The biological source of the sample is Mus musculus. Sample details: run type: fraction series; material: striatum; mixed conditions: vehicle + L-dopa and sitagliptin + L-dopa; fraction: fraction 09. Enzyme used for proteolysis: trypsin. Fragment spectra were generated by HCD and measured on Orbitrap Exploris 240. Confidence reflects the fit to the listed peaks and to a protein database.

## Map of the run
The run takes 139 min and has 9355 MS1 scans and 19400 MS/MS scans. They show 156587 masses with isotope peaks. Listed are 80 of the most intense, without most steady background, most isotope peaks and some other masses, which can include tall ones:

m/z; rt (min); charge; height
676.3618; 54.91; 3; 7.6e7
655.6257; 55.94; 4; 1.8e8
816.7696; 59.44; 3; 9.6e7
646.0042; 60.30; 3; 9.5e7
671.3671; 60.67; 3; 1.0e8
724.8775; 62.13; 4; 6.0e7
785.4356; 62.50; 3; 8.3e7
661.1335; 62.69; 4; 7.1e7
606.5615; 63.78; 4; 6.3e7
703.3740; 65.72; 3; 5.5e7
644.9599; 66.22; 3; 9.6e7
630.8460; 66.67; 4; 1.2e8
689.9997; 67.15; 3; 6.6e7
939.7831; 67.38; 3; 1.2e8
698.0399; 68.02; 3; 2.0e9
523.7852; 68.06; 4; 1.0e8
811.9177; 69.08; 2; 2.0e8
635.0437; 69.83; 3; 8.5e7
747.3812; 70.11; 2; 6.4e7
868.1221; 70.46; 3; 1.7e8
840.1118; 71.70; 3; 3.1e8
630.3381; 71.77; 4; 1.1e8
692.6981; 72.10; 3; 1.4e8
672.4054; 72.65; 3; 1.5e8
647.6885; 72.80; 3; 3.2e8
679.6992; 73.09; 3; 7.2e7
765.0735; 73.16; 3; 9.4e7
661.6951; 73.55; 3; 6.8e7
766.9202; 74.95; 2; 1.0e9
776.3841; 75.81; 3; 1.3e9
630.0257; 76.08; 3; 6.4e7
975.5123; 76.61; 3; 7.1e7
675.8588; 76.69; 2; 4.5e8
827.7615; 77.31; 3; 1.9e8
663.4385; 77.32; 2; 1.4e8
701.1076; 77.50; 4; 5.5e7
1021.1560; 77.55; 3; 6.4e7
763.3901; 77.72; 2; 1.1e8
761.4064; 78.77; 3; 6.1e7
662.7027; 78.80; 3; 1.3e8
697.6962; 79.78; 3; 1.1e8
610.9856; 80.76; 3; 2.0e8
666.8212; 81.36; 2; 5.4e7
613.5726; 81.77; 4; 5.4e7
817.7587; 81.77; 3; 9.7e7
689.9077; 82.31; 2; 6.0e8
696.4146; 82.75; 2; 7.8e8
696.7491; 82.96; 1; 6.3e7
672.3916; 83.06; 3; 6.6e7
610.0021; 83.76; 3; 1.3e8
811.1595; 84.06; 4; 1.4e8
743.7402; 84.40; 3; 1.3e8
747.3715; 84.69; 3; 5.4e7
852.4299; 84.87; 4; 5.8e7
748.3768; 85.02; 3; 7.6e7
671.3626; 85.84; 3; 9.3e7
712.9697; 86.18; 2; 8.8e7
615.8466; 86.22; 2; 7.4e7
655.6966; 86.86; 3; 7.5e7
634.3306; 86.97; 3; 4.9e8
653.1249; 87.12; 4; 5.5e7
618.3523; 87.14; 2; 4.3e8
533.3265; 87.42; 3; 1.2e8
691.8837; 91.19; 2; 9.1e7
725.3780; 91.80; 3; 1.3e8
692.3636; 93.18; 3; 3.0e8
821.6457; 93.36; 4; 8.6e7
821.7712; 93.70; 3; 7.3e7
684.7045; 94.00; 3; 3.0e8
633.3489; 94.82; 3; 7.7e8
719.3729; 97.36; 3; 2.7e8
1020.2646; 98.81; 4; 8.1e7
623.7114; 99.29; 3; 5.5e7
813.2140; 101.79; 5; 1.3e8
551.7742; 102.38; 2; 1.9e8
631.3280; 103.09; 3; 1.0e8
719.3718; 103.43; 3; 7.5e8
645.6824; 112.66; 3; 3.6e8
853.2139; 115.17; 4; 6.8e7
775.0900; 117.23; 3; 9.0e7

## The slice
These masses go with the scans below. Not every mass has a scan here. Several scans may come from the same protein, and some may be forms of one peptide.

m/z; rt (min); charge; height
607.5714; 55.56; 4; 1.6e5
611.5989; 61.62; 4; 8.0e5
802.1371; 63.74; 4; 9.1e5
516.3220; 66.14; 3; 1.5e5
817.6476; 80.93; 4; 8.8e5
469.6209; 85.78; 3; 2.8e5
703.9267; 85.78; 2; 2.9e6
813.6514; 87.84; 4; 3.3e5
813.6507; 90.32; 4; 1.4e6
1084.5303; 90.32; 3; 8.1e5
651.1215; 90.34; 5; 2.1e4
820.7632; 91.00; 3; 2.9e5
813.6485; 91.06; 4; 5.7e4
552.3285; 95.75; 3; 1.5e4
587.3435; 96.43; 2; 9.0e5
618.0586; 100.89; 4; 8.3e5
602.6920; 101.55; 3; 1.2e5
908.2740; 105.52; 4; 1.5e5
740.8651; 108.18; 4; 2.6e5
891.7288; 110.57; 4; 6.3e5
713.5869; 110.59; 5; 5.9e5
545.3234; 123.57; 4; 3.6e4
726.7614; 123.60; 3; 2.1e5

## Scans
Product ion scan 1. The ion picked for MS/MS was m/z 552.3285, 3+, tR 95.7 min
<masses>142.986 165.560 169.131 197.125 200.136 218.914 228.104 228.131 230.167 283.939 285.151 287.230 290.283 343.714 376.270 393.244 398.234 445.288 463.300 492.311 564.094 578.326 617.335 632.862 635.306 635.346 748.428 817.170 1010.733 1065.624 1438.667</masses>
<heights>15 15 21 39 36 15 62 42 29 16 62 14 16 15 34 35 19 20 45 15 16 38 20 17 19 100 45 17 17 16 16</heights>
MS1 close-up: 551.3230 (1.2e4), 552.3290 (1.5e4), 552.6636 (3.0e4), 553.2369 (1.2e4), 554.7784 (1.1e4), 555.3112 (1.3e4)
Assignment: NLGIPVITVLGDSK(tmt)
Certainty: very strong, 99%
From: Cytoskeleton-associated protein 5 (Ckap5, A2AGT5)
Peak labels: 635.346 y4, 285.151 b3, 463.300 y2, 748.428 y5, 228.131 b2, 197.125 PV internal, 578.326 y3, 200.136 a2, 376.270 y1, 230.167 cleaved tag, 169.131 PV-CO internal, 617.335 y4-H2O, 445.288 y2-H2O, 398.234 b4

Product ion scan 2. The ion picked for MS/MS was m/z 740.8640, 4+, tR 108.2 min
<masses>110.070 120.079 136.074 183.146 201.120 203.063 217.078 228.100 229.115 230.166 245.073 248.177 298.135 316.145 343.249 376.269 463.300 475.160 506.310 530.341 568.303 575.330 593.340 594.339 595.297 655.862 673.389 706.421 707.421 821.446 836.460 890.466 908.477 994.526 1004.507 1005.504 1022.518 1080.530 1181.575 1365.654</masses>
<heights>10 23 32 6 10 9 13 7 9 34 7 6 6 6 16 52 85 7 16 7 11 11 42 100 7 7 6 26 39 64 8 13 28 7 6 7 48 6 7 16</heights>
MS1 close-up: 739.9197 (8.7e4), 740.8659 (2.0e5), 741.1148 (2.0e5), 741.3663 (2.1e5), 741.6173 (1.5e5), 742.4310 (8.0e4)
Assignment: (tmt)-LYSLDSNLDDVDSLTDEEIMSK(tmt)
Certainty: very strong, 99%
From: Synaptotagmin-17 (Syt17, Q920M7)
Peak labels: 594.339 y3, 463.300 y2, 821.446 b5, 376.269 y1, 1022.518 b7, 593.340 b3, 707.421 y4, 230.166 cleaved tag, 136.074 immonium Y, 908.477 b6, 706.421 b4, 506.310 b2, 1365.654 b10, 343.249 b1, 890.466 b6-H2O, 217.078 TD internal, 575.330 b3-H2O, 201.120 SL internal, 229.115 LD internal, 203.063 DS internal, 836.460 y5, 245.073 DE internal, 994.526 a7, 1181.575 y8, 475.160 TDEE internal, 1005.504 b7-H2O 13C, 1004.507 b7-H2O, 1080.530 y7, 298.135 SLD-H2O internal, 316.145 SLD internal

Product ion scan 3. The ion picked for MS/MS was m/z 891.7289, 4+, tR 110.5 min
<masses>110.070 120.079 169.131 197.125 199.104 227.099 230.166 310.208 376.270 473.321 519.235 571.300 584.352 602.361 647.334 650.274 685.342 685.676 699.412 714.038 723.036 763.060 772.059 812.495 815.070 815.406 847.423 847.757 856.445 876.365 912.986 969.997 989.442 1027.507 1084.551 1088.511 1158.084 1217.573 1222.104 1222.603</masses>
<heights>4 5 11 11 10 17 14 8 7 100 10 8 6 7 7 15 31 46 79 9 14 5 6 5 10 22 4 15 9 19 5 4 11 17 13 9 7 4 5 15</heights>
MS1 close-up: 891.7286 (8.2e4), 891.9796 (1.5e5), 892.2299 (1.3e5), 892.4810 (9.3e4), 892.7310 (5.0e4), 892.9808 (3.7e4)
Assignment: (tmt)-C(cam)EMPELVQHK(tmt)LDDIFEPVLIPEPK(tmt)
Certainty: very strong, 99%
From: Cytoskeleton-associated protein 5 (Ckap5, A2AGT5)
Peak labels: 473.321 y2, 699.412 y4, 685.676 b13³⁺ 13C, 685.342 b13³⁺, 815.406 b16³⁺ 13C, 876.365 b5, 1027.507 b13²⁺, 227.099 PE internal, 650.274 b3, 230.166 cleaved tag, 723.036 b14³⁺, 989.442 b6, 197.125 PV internal, 169.131 PV-CO internal, 199.104 PE-CO internal, 519.235 b2, 815.070 b16³⁺, 1088.511 b7, 310.208 PVL internal, 602.361 y3, 376.270 y1, 772.059 b15³⁺, 584.352 y3-H2O, 812.495 y5, 120.079 immonium F, 1222.104 b16²⁺, 969.997 b12²⁺, 110.070 immonium H, 847.423 b17³⁺

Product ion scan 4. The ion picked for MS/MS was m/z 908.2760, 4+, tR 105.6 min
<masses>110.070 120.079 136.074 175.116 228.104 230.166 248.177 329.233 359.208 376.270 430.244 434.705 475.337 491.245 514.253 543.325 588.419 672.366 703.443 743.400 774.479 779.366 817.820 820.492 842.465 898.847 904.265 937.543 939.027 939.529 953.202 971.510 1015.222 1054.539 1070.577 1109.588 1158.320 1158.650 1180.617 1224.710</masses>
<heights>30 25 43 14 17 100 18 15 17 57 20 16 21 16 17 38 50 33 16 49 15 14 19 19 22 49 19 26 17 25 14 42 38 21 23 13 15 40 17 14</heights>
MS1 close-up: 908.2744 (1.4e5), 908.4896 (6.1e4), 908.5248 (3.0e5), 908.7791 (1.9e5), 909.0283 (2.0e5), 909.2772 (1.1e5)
Assignment: (tmt)-EALEAVEVLVK(tmt)NPK(tmt)LEAGDYADLVK(tmt)
Certainty: very strong, 99%
From: Cytoskeleton-associated protein 5 (Ckap5, A2AGT5)
Peak labels: 230.166 cleaved tag, 376.270 y1, 588.419 y3, 743.400 b5, 136.074 immonium Y, 971.510 b7, 543.325 b3, 672.366 b4, 937.543 y6, 939.529 y13²⁺ 13C, 1070.577 b8, 842.465 b6, 475.337 y2, 430.244 b2, 820.492 b11²⁺, 1180.617 y9, 939.027 y13²⁺, 359.208 b1, 703.443 y4, 774.479 y5, 1109.588 y8

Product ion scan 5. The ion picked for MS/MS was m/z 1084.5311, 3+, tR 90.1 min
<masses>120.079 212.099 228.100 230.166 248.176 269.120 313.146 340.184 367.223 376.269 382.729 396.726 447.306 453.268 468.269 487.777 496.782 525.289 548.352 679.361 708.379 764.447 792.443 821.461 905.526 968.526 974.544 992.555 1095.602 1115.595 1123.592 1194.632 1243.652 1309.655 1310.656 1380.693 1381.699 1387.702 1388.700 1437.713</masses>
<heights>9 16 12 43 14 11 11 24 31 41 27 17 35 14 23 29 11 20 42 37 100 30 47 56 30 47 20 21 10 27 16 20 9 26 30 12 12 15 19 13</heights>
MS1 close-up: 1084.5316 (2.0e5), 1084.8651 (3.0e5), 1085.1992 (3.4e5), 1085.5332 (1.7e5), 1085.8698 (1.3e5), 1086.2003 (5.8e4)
Assignment: (tmt)-HTGPGILSMAN(deam)AGPNTN(deam)GSQFFIC(cam)TAK(tmt)
Certainty: strong, 85%
Other contenders: (tmt)-HTGPGILSMAN(deam)AGPN(deam)TNGSQFFIC(cam)TAK(tmt) - very weak, 10%
From: Peptidyl-prolyl cis-trans isomerase A (Ppia, P17742)
Peak labels, taking the likeliest candidate: 708.379 y4, 821.461 y5, 792.443 b6, 968.526 y6, 230.166 cleaved tag, 548.352 y3, 376.269 y1, 679.361 b5, 447.306 y2, 367.223 b1, 764.447 a6, 1310.656 b11 13C, 905.526 b7, 487.777 b8-H2O²⁺, 1115.595 y7, 1309.655 b11, 340.184 b5²⁺, 468.269 b2, 992.555 b8, 1194.632 b10, 974.544 b8-H2O, 525.289 b3, 1388.700 y10 13C, 396.726 b6²⁺, 1123.592 b9, 212.099 PN internal, 1387.702 y10, 453.268 b7²⁺, 1437.713 b13, 1381.699 b12 13C, 1380.693 b12, 496.782 b8²⁺, 313.146 PNT internal, 269.120 GPN internal, 1095.602 a9, 1243.652 y8, 120.079 immonium F

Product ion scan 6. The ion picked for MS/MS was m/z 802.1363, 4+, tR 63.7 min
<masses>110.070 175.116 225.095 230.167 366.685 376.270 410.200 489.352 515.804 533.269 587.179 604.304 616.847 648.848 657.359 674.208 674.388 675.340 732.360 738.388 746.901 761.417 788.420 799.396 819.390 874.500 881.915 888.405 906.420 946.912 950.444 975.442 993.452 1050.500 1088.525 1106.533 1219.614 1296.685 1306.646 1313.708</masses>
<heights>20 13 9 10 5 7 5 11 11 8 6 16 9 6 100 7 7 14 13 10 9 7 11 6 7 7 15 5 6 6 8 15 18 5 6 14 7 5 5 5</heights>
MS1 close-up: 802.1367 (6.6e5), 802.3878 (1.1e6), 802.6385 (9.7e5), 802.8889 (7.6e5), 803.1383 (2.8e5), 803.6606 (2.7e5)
Assignment: (tmt)-SSEAAGSSSLISHC(cam)SSDPADRLSPFLAAR
Certainty: very strong, 99%
From: TBC1 domain family member 24 (Tbc1d24, Q3UUG6)
Peak labels: 657.359 y12²⁺, 110.070 immonium H, 993.452 b9, 604.304 b4, 975.442 b9-H2O, 881.915 y16²⁺, 675.340 b5, 1106.533 b10, 732.360 b6, 175.116 y1, 515.804 y9²⁺, 230.167 cleaved tag, 225.095 SH internal, 533.269 b3, 950.444 y17²⁺, 874.500 y8, 819.390 b7, 761.417 y7, 674.388 y6, 1219.614 b11, 1088.525 b10-H2O, 906.420 b8, 946.912 b17²⁺, 648.848 y12-NH3²⁺, 1050.500 y19²⁺, 1306.646 b12, 1313.708 y12, 1296.685 y12-NH3, 888.405 b8-H2O

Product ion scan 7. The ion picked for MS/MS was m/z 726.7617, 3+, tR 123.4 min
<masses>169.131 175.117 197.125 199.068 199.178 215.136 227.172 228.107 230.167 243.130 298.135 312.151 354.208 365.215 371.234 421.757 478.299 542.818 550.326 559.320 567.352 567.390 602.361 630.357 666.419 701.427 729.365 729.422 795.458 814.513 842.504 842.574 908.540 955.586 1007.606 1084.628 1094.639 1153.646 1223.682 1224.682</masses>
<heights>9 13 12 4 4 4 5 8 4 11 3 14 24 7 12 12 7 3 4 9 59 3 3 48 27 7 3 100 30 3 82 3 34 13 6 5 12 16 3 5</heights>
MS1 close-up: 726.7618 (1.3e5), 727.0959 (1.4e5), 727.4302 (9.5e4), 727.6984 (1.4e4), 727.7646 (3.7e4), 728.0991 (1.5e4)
Assignment: (tmt)-LSEAVLLESVLEVPVPVR
Certainty: very strong, 99%
From: Anion exchange protein 3 (Slc4a3, P16283)
Peak labels: 729.422 b5, 842.504 b6, 567.352 y5, 630.357 b4, 908.540 y8, 795.458 y7, 666.419 y6, 354.208 y3-NH3, 1153.646 b9-H2O, 175.117 y1, 955.586 b7, 371.234 y3, 197.125 VP internal, 1094.639 y10, 243.130 LE internal, 169.131 VP-CO internal, 559.320 b3, 701.427 a5, 1007.606 y9, 1084.628 b8, 1224.682 y11 13C, 227.172 LL internal, 230.167 cleaved tag, 199.178 LL-CO internal, 215.136 LE-CO internal, 550.326 y5-NH3, 1223.682 y11, 602.361 a4, 814.513 a6

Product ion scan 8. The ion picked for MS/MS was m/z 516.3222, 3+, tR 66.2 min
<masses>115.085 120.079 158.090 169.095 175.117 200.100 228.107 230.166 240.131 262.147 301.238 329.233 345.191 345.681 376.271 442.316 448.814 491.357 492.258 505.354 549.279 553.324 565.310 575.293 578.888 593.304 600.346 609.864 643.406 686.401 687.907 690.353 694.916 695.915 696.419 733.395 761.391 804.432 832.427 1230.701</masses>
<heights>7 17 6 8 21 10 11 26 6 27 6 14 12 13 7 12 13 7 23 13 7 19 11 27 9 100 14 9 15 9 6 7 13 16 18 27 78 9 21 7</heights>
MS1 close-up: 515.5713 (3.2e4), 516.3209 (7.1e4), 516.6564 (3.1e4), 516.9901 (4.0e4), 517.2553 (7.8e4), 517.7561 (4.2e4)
Assignment: (tmt)-VLPK(tmt)LFESR
Certainty: very strong, 99%
From: Cytoskeleton-associated protein 5 (Ckap5, A2AGT5)
Peak labels: 262.147 y2, 230.166 cleaved tag, 175.117 y1, 553.324 y7²⁺, 120.079 immonium F, 643.406 b7²⁺, 329.233 b1, 505.354 b5²⁺, 448.814 b4²⁺, 442.316 b2, 578.888 b6²⁺, 609.864 y8²⁺, 158.090 y1-NH3, 301.238 a1

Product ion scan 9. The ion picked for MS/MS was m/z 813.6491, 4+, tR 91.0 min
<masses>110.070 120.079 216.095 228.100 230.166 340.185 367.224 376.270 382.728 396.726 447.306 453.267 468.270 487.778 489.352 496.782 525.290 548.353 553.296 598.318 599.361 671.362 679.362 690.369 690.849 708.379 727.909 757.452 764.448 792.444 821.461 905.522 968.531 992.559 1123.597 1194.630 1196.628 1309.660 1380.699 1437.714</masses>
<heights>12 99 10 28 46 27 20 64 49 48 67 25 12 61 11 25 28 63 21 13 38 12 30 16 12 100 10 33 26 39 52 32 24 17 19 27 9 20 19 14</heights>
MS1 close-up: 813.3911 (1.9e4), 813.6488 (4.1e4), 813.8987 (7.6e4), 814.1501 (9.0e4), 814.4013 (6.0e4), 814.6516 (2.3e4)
The same neutral mass as scan 5, in a different charge state. The peaks in common include that scan's b12, b13, y1, y2, y3, y4, y5 and y6.
Assignment: (tmt)-HTGPGILSMAN(deam)AGPNTN(deam)GSQFFIC(cam)TAK(tmt)
Certainty: moderate, 80%
Other contenders: (tmt)-HTGPGILSMAN(deam)AGPN(deam)TNGSQFFIC(cam)TAK(tmt) - very weak, 15%
From: Peptidyl-prolyl cis-trans isomerase A (Ppia, P17742)
Peak labels, taking the likeliest candidate: 708.379 y4, 120.079 immonium F, 447.306 y2, 376.270 y1, 548.353 y3, 487.778 b8-H2O²⁺, 821.461 y5, 396.726 b6²⁺, 230.166 cleaved tag, 792.444 b6, 905.522 b7, 679.362 b5, 525.290 b3, 1194.630 b10, 340.185 b5²⁺, 764.448 a6, 496.782 b8²⁺, 453.267 b7²⁺, 968.531 y6, 553.296 b9-H2O²⁺, 1309.660 b11, 367.224 b1, 1123.597 b9, 1380.699 b12, 992.559 b8, 690.369 y4-H2O, 1437.714 b13, 468.270 b2, 110.070 immonium H, 690.849 b12²⁺, 216.095 NT internal

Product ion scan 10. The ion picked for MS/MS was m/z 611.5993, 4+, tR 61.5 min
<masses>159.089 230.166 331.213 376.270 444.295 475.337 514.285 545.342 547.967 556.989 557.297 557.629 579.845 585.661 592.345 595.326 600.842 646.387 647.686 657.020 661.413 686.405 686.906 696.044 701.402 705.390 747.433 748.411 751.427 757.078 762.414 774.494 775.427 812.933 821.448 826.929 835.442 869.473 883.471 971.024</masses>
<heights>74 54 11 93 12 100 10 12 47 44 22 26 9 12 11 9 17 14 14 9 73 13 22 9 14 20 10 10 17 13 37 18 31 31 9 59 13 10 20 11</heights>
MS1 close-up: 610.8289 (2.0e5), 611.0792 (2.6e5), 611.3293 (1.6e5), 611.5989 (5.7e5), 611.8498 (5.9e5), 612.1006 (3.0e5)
Assignment: (tmt)-TLTTELRRPENELWVK(tmt)
Certainty: very strong, 99%
From: Trimethyllysine dioxygenase, mitochondrial (Tmlhe, Q91ZE0)
Peak labels: 475.337 y2, 376.270 y1, 159.089 immonium W, 661.413 y3, 826.929 b12-NH3²⁺, 230.166 cleaved tag, 556.989 y11³⁺, 762.414 b11-NH3²⁺, 775.427 b5, 557.629 b12³⁺ 13C, 557.297 b12³⁺, 883.471 b13-NH3²⁺, 705.390 b10-NH3²⁺, 774.494 y4, 646.387 b4, 835.442 b12²⁺, 444.295 b2, 545.342 b3, 592.345 b8-NH3²⁺, 331.213 b1, 747.433 a5, 514.285 b11³⁺, 657.020 b14³⁺

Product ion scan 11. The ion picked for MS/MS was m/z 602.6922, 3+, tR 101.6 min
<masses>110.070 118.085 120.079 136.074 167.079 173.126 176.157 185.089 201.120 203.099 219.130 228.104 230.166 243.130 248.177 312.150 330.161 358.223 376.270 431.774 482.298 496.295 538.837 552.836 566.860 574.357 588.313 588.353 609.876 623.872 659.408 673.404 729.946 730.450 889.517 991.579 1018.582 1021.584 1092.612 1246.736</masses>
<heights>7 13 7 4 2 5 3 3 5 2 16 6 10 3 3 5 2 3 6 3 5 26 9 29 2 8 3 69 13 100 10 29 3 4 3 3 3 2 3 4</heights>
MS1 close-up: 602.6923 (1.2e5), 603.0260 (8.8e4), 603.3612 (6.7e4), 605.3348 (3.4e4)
Assignment: (tmt)-QFK(tmt)EIAAVIETV
Certainty: very strong, 99%
From: COMM domain-containing protein 6 (Commd6, Q3V4B5)
Peak labels: 623.872 b7²⁺, 588.353 b6²⁺, 552.836 b5²⁺, 673.404 b8²⁺, 496.295 b4²⁺, 219.130 y2, 118.085 y1, 230.166 cleaved tag, 120.079 immonium F, 201.120 y2-H2O, 1246.736 b7, 730.450 b9²⁺ 13C, 358.223 b1, 991.579 b4, 431.774 b3²⁺, 729.946 b9²⁺, 243.130 EI internal, 330.161 y3-H2O

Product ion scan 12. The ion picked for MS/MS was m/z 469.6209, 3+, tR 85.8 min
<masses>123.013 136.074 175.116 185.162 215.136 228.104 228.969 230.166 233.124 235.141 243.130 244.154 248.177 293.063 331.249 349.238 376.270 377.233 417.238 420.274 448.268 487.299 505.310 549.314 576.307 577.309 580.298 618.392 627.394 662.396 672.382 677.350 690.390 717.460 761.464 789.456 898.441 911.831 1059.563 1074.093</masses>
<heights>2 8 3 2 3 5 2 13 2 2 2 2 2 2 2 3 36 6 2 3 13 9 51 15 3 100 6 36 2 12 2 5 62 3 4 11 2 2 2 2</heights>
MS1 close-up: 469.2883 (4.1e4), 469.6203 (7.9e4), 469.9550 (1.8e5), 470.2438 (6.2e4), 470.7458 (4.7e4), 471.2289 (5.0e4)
Assignment: (tmt)-FAELVLEK(tmt)
Certainty: strong, 90%
Peak labels: 577.309 b3, 690.390 b4, 505.310 y2, 618.392 y3, 376.270 y1, 549.314 a3, 448.268 b2, 230.166 cleaved tag, 662.396 a4, 789.456 b5, 487.299 y2-H2O, 377.233 b1, 761.464 a5, 215.136 EL-CO internal, 420.274 a2, 717.460 y4, 349.238 a1, 672.382 b4-H2O, 244.154 y2-H2O²⁺, 243.130 EL internal

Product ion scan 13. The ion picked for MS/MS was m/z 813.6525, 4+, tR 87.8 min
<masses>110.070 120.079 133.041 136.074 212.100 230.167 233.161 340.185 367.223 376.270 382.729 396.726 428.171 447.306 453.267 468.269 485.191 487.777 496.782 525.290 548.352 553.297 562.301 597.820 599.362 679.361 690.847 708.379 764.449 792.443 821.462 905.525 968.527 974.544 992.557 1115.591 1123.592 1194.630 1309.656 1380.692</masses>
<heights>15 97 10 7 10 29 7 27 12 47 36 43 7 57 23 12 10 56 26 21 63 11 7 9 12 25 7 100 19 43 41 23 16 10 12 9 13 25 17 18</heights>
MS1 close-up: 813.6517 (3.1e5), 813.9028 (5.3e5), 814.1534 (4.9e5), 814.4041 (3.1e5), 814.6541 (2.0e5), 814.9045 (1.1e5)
The same neutral mass as scan 5, at another charge, but 2 min earlier. The peaks in common include scan 5's b12, y1, y2, y3, y4, y5, y6 and y7.
Assignment: (tmt)-HTGPGILSMAN(deam)AGPNTN(deam)GSQFFIC(cam)TAK(tmt)
Certainty: weak, 60%
Other contenders: (tmt)-HTGPGILSMAN(deam)AGPNTNGSQFFIC(cam)TAK(tmt) with an M+1 precursor - very weak, 20%; (tmt)-HTGPGILSMAN(deam)AGPN(deam)TNGSQFFIC(cam)TAK(tmt) - very weak, 15%
From: Peptidyl-prolyl cis-trans isomerase A (Ppia, P17742)
Peak labels, taking the likeliest candidate: 708.379 y4, 120.079 immonium F, 548.352 y3, 447.306 y2, 487.777 b8-H2O²⁺, 376.270 y1, 792.443 b6, 396.726 b6²⁺, 821.462 y5, 230.167 cleaved tag, 340.185 b5²⁺, 496.782 b8²⁺, 679.361 b5, 1194.630 b10, 905.525 b7, 453.267 b7²⁺, 525.290 b3, 764.449 a6, 1380.692 b12, 1309.656 b11, 968.527 y6, 110.070 immonium H, 1123.592 b9, 992.557 b8, 468.269 b2, 367.223 b1, 553.297 b9-H2O²⁺, 974.544 b8-H2O, 133.041 immonium C(cam), 485.191 PNTN(deam)G internal, 212.100 PN internal, 597.820 b10²⁺, 1115.591 y7, 428.171 PNTN(deam) internal, 562.301 b9²⁺, 690.847 b12²⁺

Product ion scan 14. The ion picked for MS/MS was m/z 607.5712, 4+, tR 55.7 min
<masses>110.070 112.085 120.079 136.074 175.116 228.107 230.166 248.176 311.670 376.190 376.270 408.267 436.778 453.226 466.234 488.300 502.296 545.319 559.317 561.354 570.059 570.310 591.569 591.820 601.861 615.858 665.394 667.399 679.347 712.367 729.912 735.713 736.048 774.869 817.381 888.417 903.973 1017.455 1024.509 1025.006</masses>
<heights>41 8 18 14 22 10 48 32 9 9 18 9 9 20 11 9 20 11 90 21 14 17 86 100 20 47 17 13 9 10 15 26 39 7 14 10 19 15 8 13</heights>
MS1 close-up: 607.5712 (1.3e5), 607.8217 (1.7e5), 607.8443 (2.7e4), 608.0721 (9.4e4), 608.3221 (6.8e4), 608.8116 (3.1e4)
Assignment: (tmt)-VK(tmt)EGMNIVEAM(ox)ERFGSR
Certainty: very strong, 99%
From: Peptidyl-prolyl cis-trans isomerase A (Ppia, P17742)
Peak labels: 591.820 parent-CH4SO⁴⁺ 13C, 559.317 b6²⁺, 591.569 parent-CH4SO⁴⁺, 230.166 cleaved tag, 615.858 b7²⁺, 175.116 y1, 502.296 b5²⁺, 120.079 immonium F, 665.394 b8²⁺, 729.912 b9²⁺, 466.234 y4, 311.670 y5²⁺, 408.267 b3²⁺, 376.190 y6²⁺, 436.778 b4²⁺, 112.085 immonium R-NH3

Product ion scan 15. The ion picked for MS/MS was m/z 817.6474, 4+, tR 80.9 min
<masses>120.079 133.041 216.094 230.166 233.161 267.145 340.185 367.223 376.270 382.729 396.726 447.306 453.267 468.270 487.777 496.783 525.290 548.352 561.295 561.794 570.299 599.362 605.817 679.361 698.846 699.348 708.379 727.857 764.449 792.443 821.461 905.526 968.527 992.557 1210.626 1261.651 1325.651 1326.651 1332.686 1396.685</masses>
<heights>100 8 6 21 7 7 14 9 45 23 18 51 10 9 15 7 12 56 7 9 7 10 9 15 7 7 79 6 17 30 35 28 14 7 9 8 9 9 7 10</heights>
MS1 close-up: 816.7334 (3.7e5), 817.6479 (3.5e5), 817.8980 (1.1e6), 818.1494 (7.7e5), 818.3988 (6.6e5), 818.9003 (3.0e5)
Compared with scan 5, the neutral mass is about 15.99 Da heavier. Recurring here: that scan's b8, b8²⁺, y1, y2, y3, y4, y5 and y6. Moved by the same mass: scan 5's b10 to 1210.626, b11 to 1325.651, b12 to 1396.685.
Assignment: (tmt)-HTGPGILSM(ox)AN(deam)AGPNTN(deam)GSQFFIC(cam)TAK(tmt)
Certainty: moderate, 75%
Other contenders: (tmt)-HTGPGILSM(ox)AN(deam)AGPN(deam)TNGSQFFIC(cam)TAK(tmt) - very weak, 15%
From: Peptidyl-prolyl cis-trans isomerase A (Ppia, P17742)
Peak labels, taking the likeliest candidate: 120.079 immonium F, 708.379 y4, 548.352 y3, 447.306 y2, 376.270 y1, 821.461 y5, 792.443 b6, 905.526 b7, 230.166 cleaved tag, 396.726 b6²⁺, 764.449 a6, 679.361 b5, 487.777 b8-H2O²⁺, 340.185 b5²⁺, 968.527 y6, 525.290 b3, 1396.685 b12, 453.267 b7²⁺, 1326.651 b11 13C, 561.794 b9-H2O²⁺ 13C, 367.223 b1, 1325.651 b11, 1210.626 b10, 605.817 b10²⁺, 468.270 b2, 1261.651 b11-CH4SO, 133.041 immonium C(cam), 992.557 b8, 561.295 b9-H2O²⁺, 570.299 b9²⁺, 699.348 b12²⁺ 13C, 1332.686 b12-CH4SO, 496.783 b8²⁺, 698.846 b12²⁺, 216.094 NT internal

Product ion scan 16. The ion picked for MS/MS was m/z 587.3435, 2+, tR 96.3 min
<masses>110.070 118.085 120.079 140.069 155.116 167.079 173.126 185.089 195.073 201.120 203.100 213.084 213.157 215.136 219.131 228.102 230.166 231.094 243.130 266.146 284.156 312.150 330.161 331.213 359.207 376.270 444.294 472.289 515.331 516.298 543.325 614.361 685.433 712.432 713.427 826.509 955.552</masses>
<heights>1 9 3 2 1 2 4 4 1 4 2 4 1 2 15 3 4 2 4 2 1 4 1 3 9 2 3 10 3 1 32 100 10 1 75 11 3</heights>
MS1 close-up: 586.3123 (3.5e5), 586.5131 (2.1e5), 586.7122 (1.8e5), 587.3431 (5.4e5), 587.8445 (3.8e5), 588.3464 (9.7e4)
Relative to scan 11, the neutral mass is about 632.38 Da lighter. Shared peaks include scan 11's y1 and y2. Shifted by that mass: scan 11's b7 to 614.361 (b4 here).
Assignment: (tmt)-EIAAVIETV
Certainty: very strong, 99%
From: COMM domain-containing protein 6 (Commd6, Q3V4B5)
Peak labels: 614.361 b4, 713.427 b5, 543.325 b3, 219.131 y2, 826.509 b6, 685.433 a5, 472.289 b2, 118.085 y1, 359.207 b1, 201.120 y2-H2O, 243.130 IE internal, 230.166 cleaved tag, 213.084 ET-H2O internal, 444.294 a2, 955.552 b7, 515.331 a3, 331.213 a1, 231.094 ET internal, 215.136 IE-CO internal, 203.100 ET-CO internal, 330.161 y3-H2O, 213.157 VI internal

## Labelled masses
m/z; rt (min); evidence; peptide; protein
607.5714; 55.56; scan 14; (tmt)-VK(tmt)EGMNIVEAM(ox)ERFGSR; Ppia
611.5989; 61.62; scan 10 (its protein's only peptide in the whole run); (tmt)-TLTTELRRPENELWVK(tmt); Tmlhe (rests on one peptide)
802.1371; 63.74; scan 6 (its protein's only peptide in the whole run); (tmt)-SSEAAGSSSLISHC(cam)SSDPADRLSPFLAAR; Tbc1d24 (rests on one peptide)
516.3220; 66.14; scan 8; (tmt)-VLPK(tmt)LFESR; Ckap5
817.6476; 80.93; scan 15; (tmt)-HTGPGILSM(ox)AN(deam)AGPNTN(deam)GSQFFIC(cam)TAK(tmt) (site uncertain); Ppia
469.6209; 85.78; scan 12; (tmt)-FAELVLEK(tmt); -
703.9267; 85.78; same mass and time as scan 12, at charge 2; (tmt)-FAELVLEK(tmt); -
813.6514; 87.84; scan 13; (tmt)-HTGPGILSMAN(deam)AGPNTN(deam)GSQFFIC(cam)TAK(tmt) (modification uncertain); Ppia
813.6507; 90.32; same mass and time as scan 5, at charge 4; (tmt)-HTGPGILSMAN(deam)AGPNTN(deam)GSQFFIC(cam)TAK(tmt) (site uncertain); Ppia
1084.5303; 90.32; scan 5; (tmt)-HTGPGILSMAN(deam)AGPNTN(deam)GSQFFIC(cam)TAK(tmt) (site uncertain); Ppia
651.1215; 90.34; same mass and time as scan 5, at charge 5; (tmt)-HTGPGILSMAN(deam)AGPNTN(deam)GSQFFIC(cam)TAK(tmt) (site uncertain); Ppia
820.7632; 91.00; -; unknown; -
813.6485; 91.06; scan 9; (tmt)-HTGPGILSMAN(deam)AGPNTN(deam)GSQFFIC(cam)TAK(tmt) (site uncertain); Ppia
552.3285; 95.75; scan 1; NLGIPVITVLGDSK(tmt); Ckap5
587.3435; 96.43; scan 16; (tmt)-EIAAVIETV; Commd6
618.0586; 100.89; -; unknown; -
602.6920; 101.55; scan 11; (tmt)-QFK(tmt)EIAAVIETV; Commd6
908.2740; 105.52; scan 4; (tmt)-EALEAVEVLVK(tmt)NPK(tmt)LEAGDYADLVK(tmt); Ckap5
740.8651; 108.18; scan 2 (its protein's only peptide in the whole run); (tmt)-LYSLDSNLDDVDSLTDEEIMSK(tmt); Syt17 (rests on one peptide)
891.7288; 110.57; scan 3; (tmt)-C(cam)EMPELVQHK(tmt)LDDIFEPVLIPEPK(tmt); Ckap5
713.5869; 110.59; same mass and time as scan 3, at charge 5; (tmt)-C(cam)EMPELVQHK(tmt)LDDIFEPVLIPEPK(tmt); Ckap5
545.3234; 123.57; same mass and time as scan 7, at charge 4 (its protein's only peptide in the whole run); (tmt)-LSEAVLLESVLEVPVPVR; Slc4a3 (rests on one peptide)
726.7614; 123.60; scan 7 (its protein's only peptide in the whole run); (tmt)-LSEAVLLESVLEVPVPVR; Slc4a3 (rests on one peptide)

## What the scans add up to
- Scans 1, 3, 4 and 8: 4 peptides of Cytoskeleton-associated protein 5 (Ckap5, A2AGT5). These scans cover residues 168-176, 298-322, 941-954 and 1500-1523 of its 2032 residues.
- Scans 5, 9, 13, 14 and 15: 2 peptides of Peptidyl-prolyl cis-trans isomerase A (Ppia, P17742). These scans cover residues 92-118 and 132-148 of its 164 residues.
- Scans 11 and 16: 2 peptides of COMM domain-containing protein 6 (Commd6, Q3V4B5). These scans cover residues 76-87 of its 87 residues.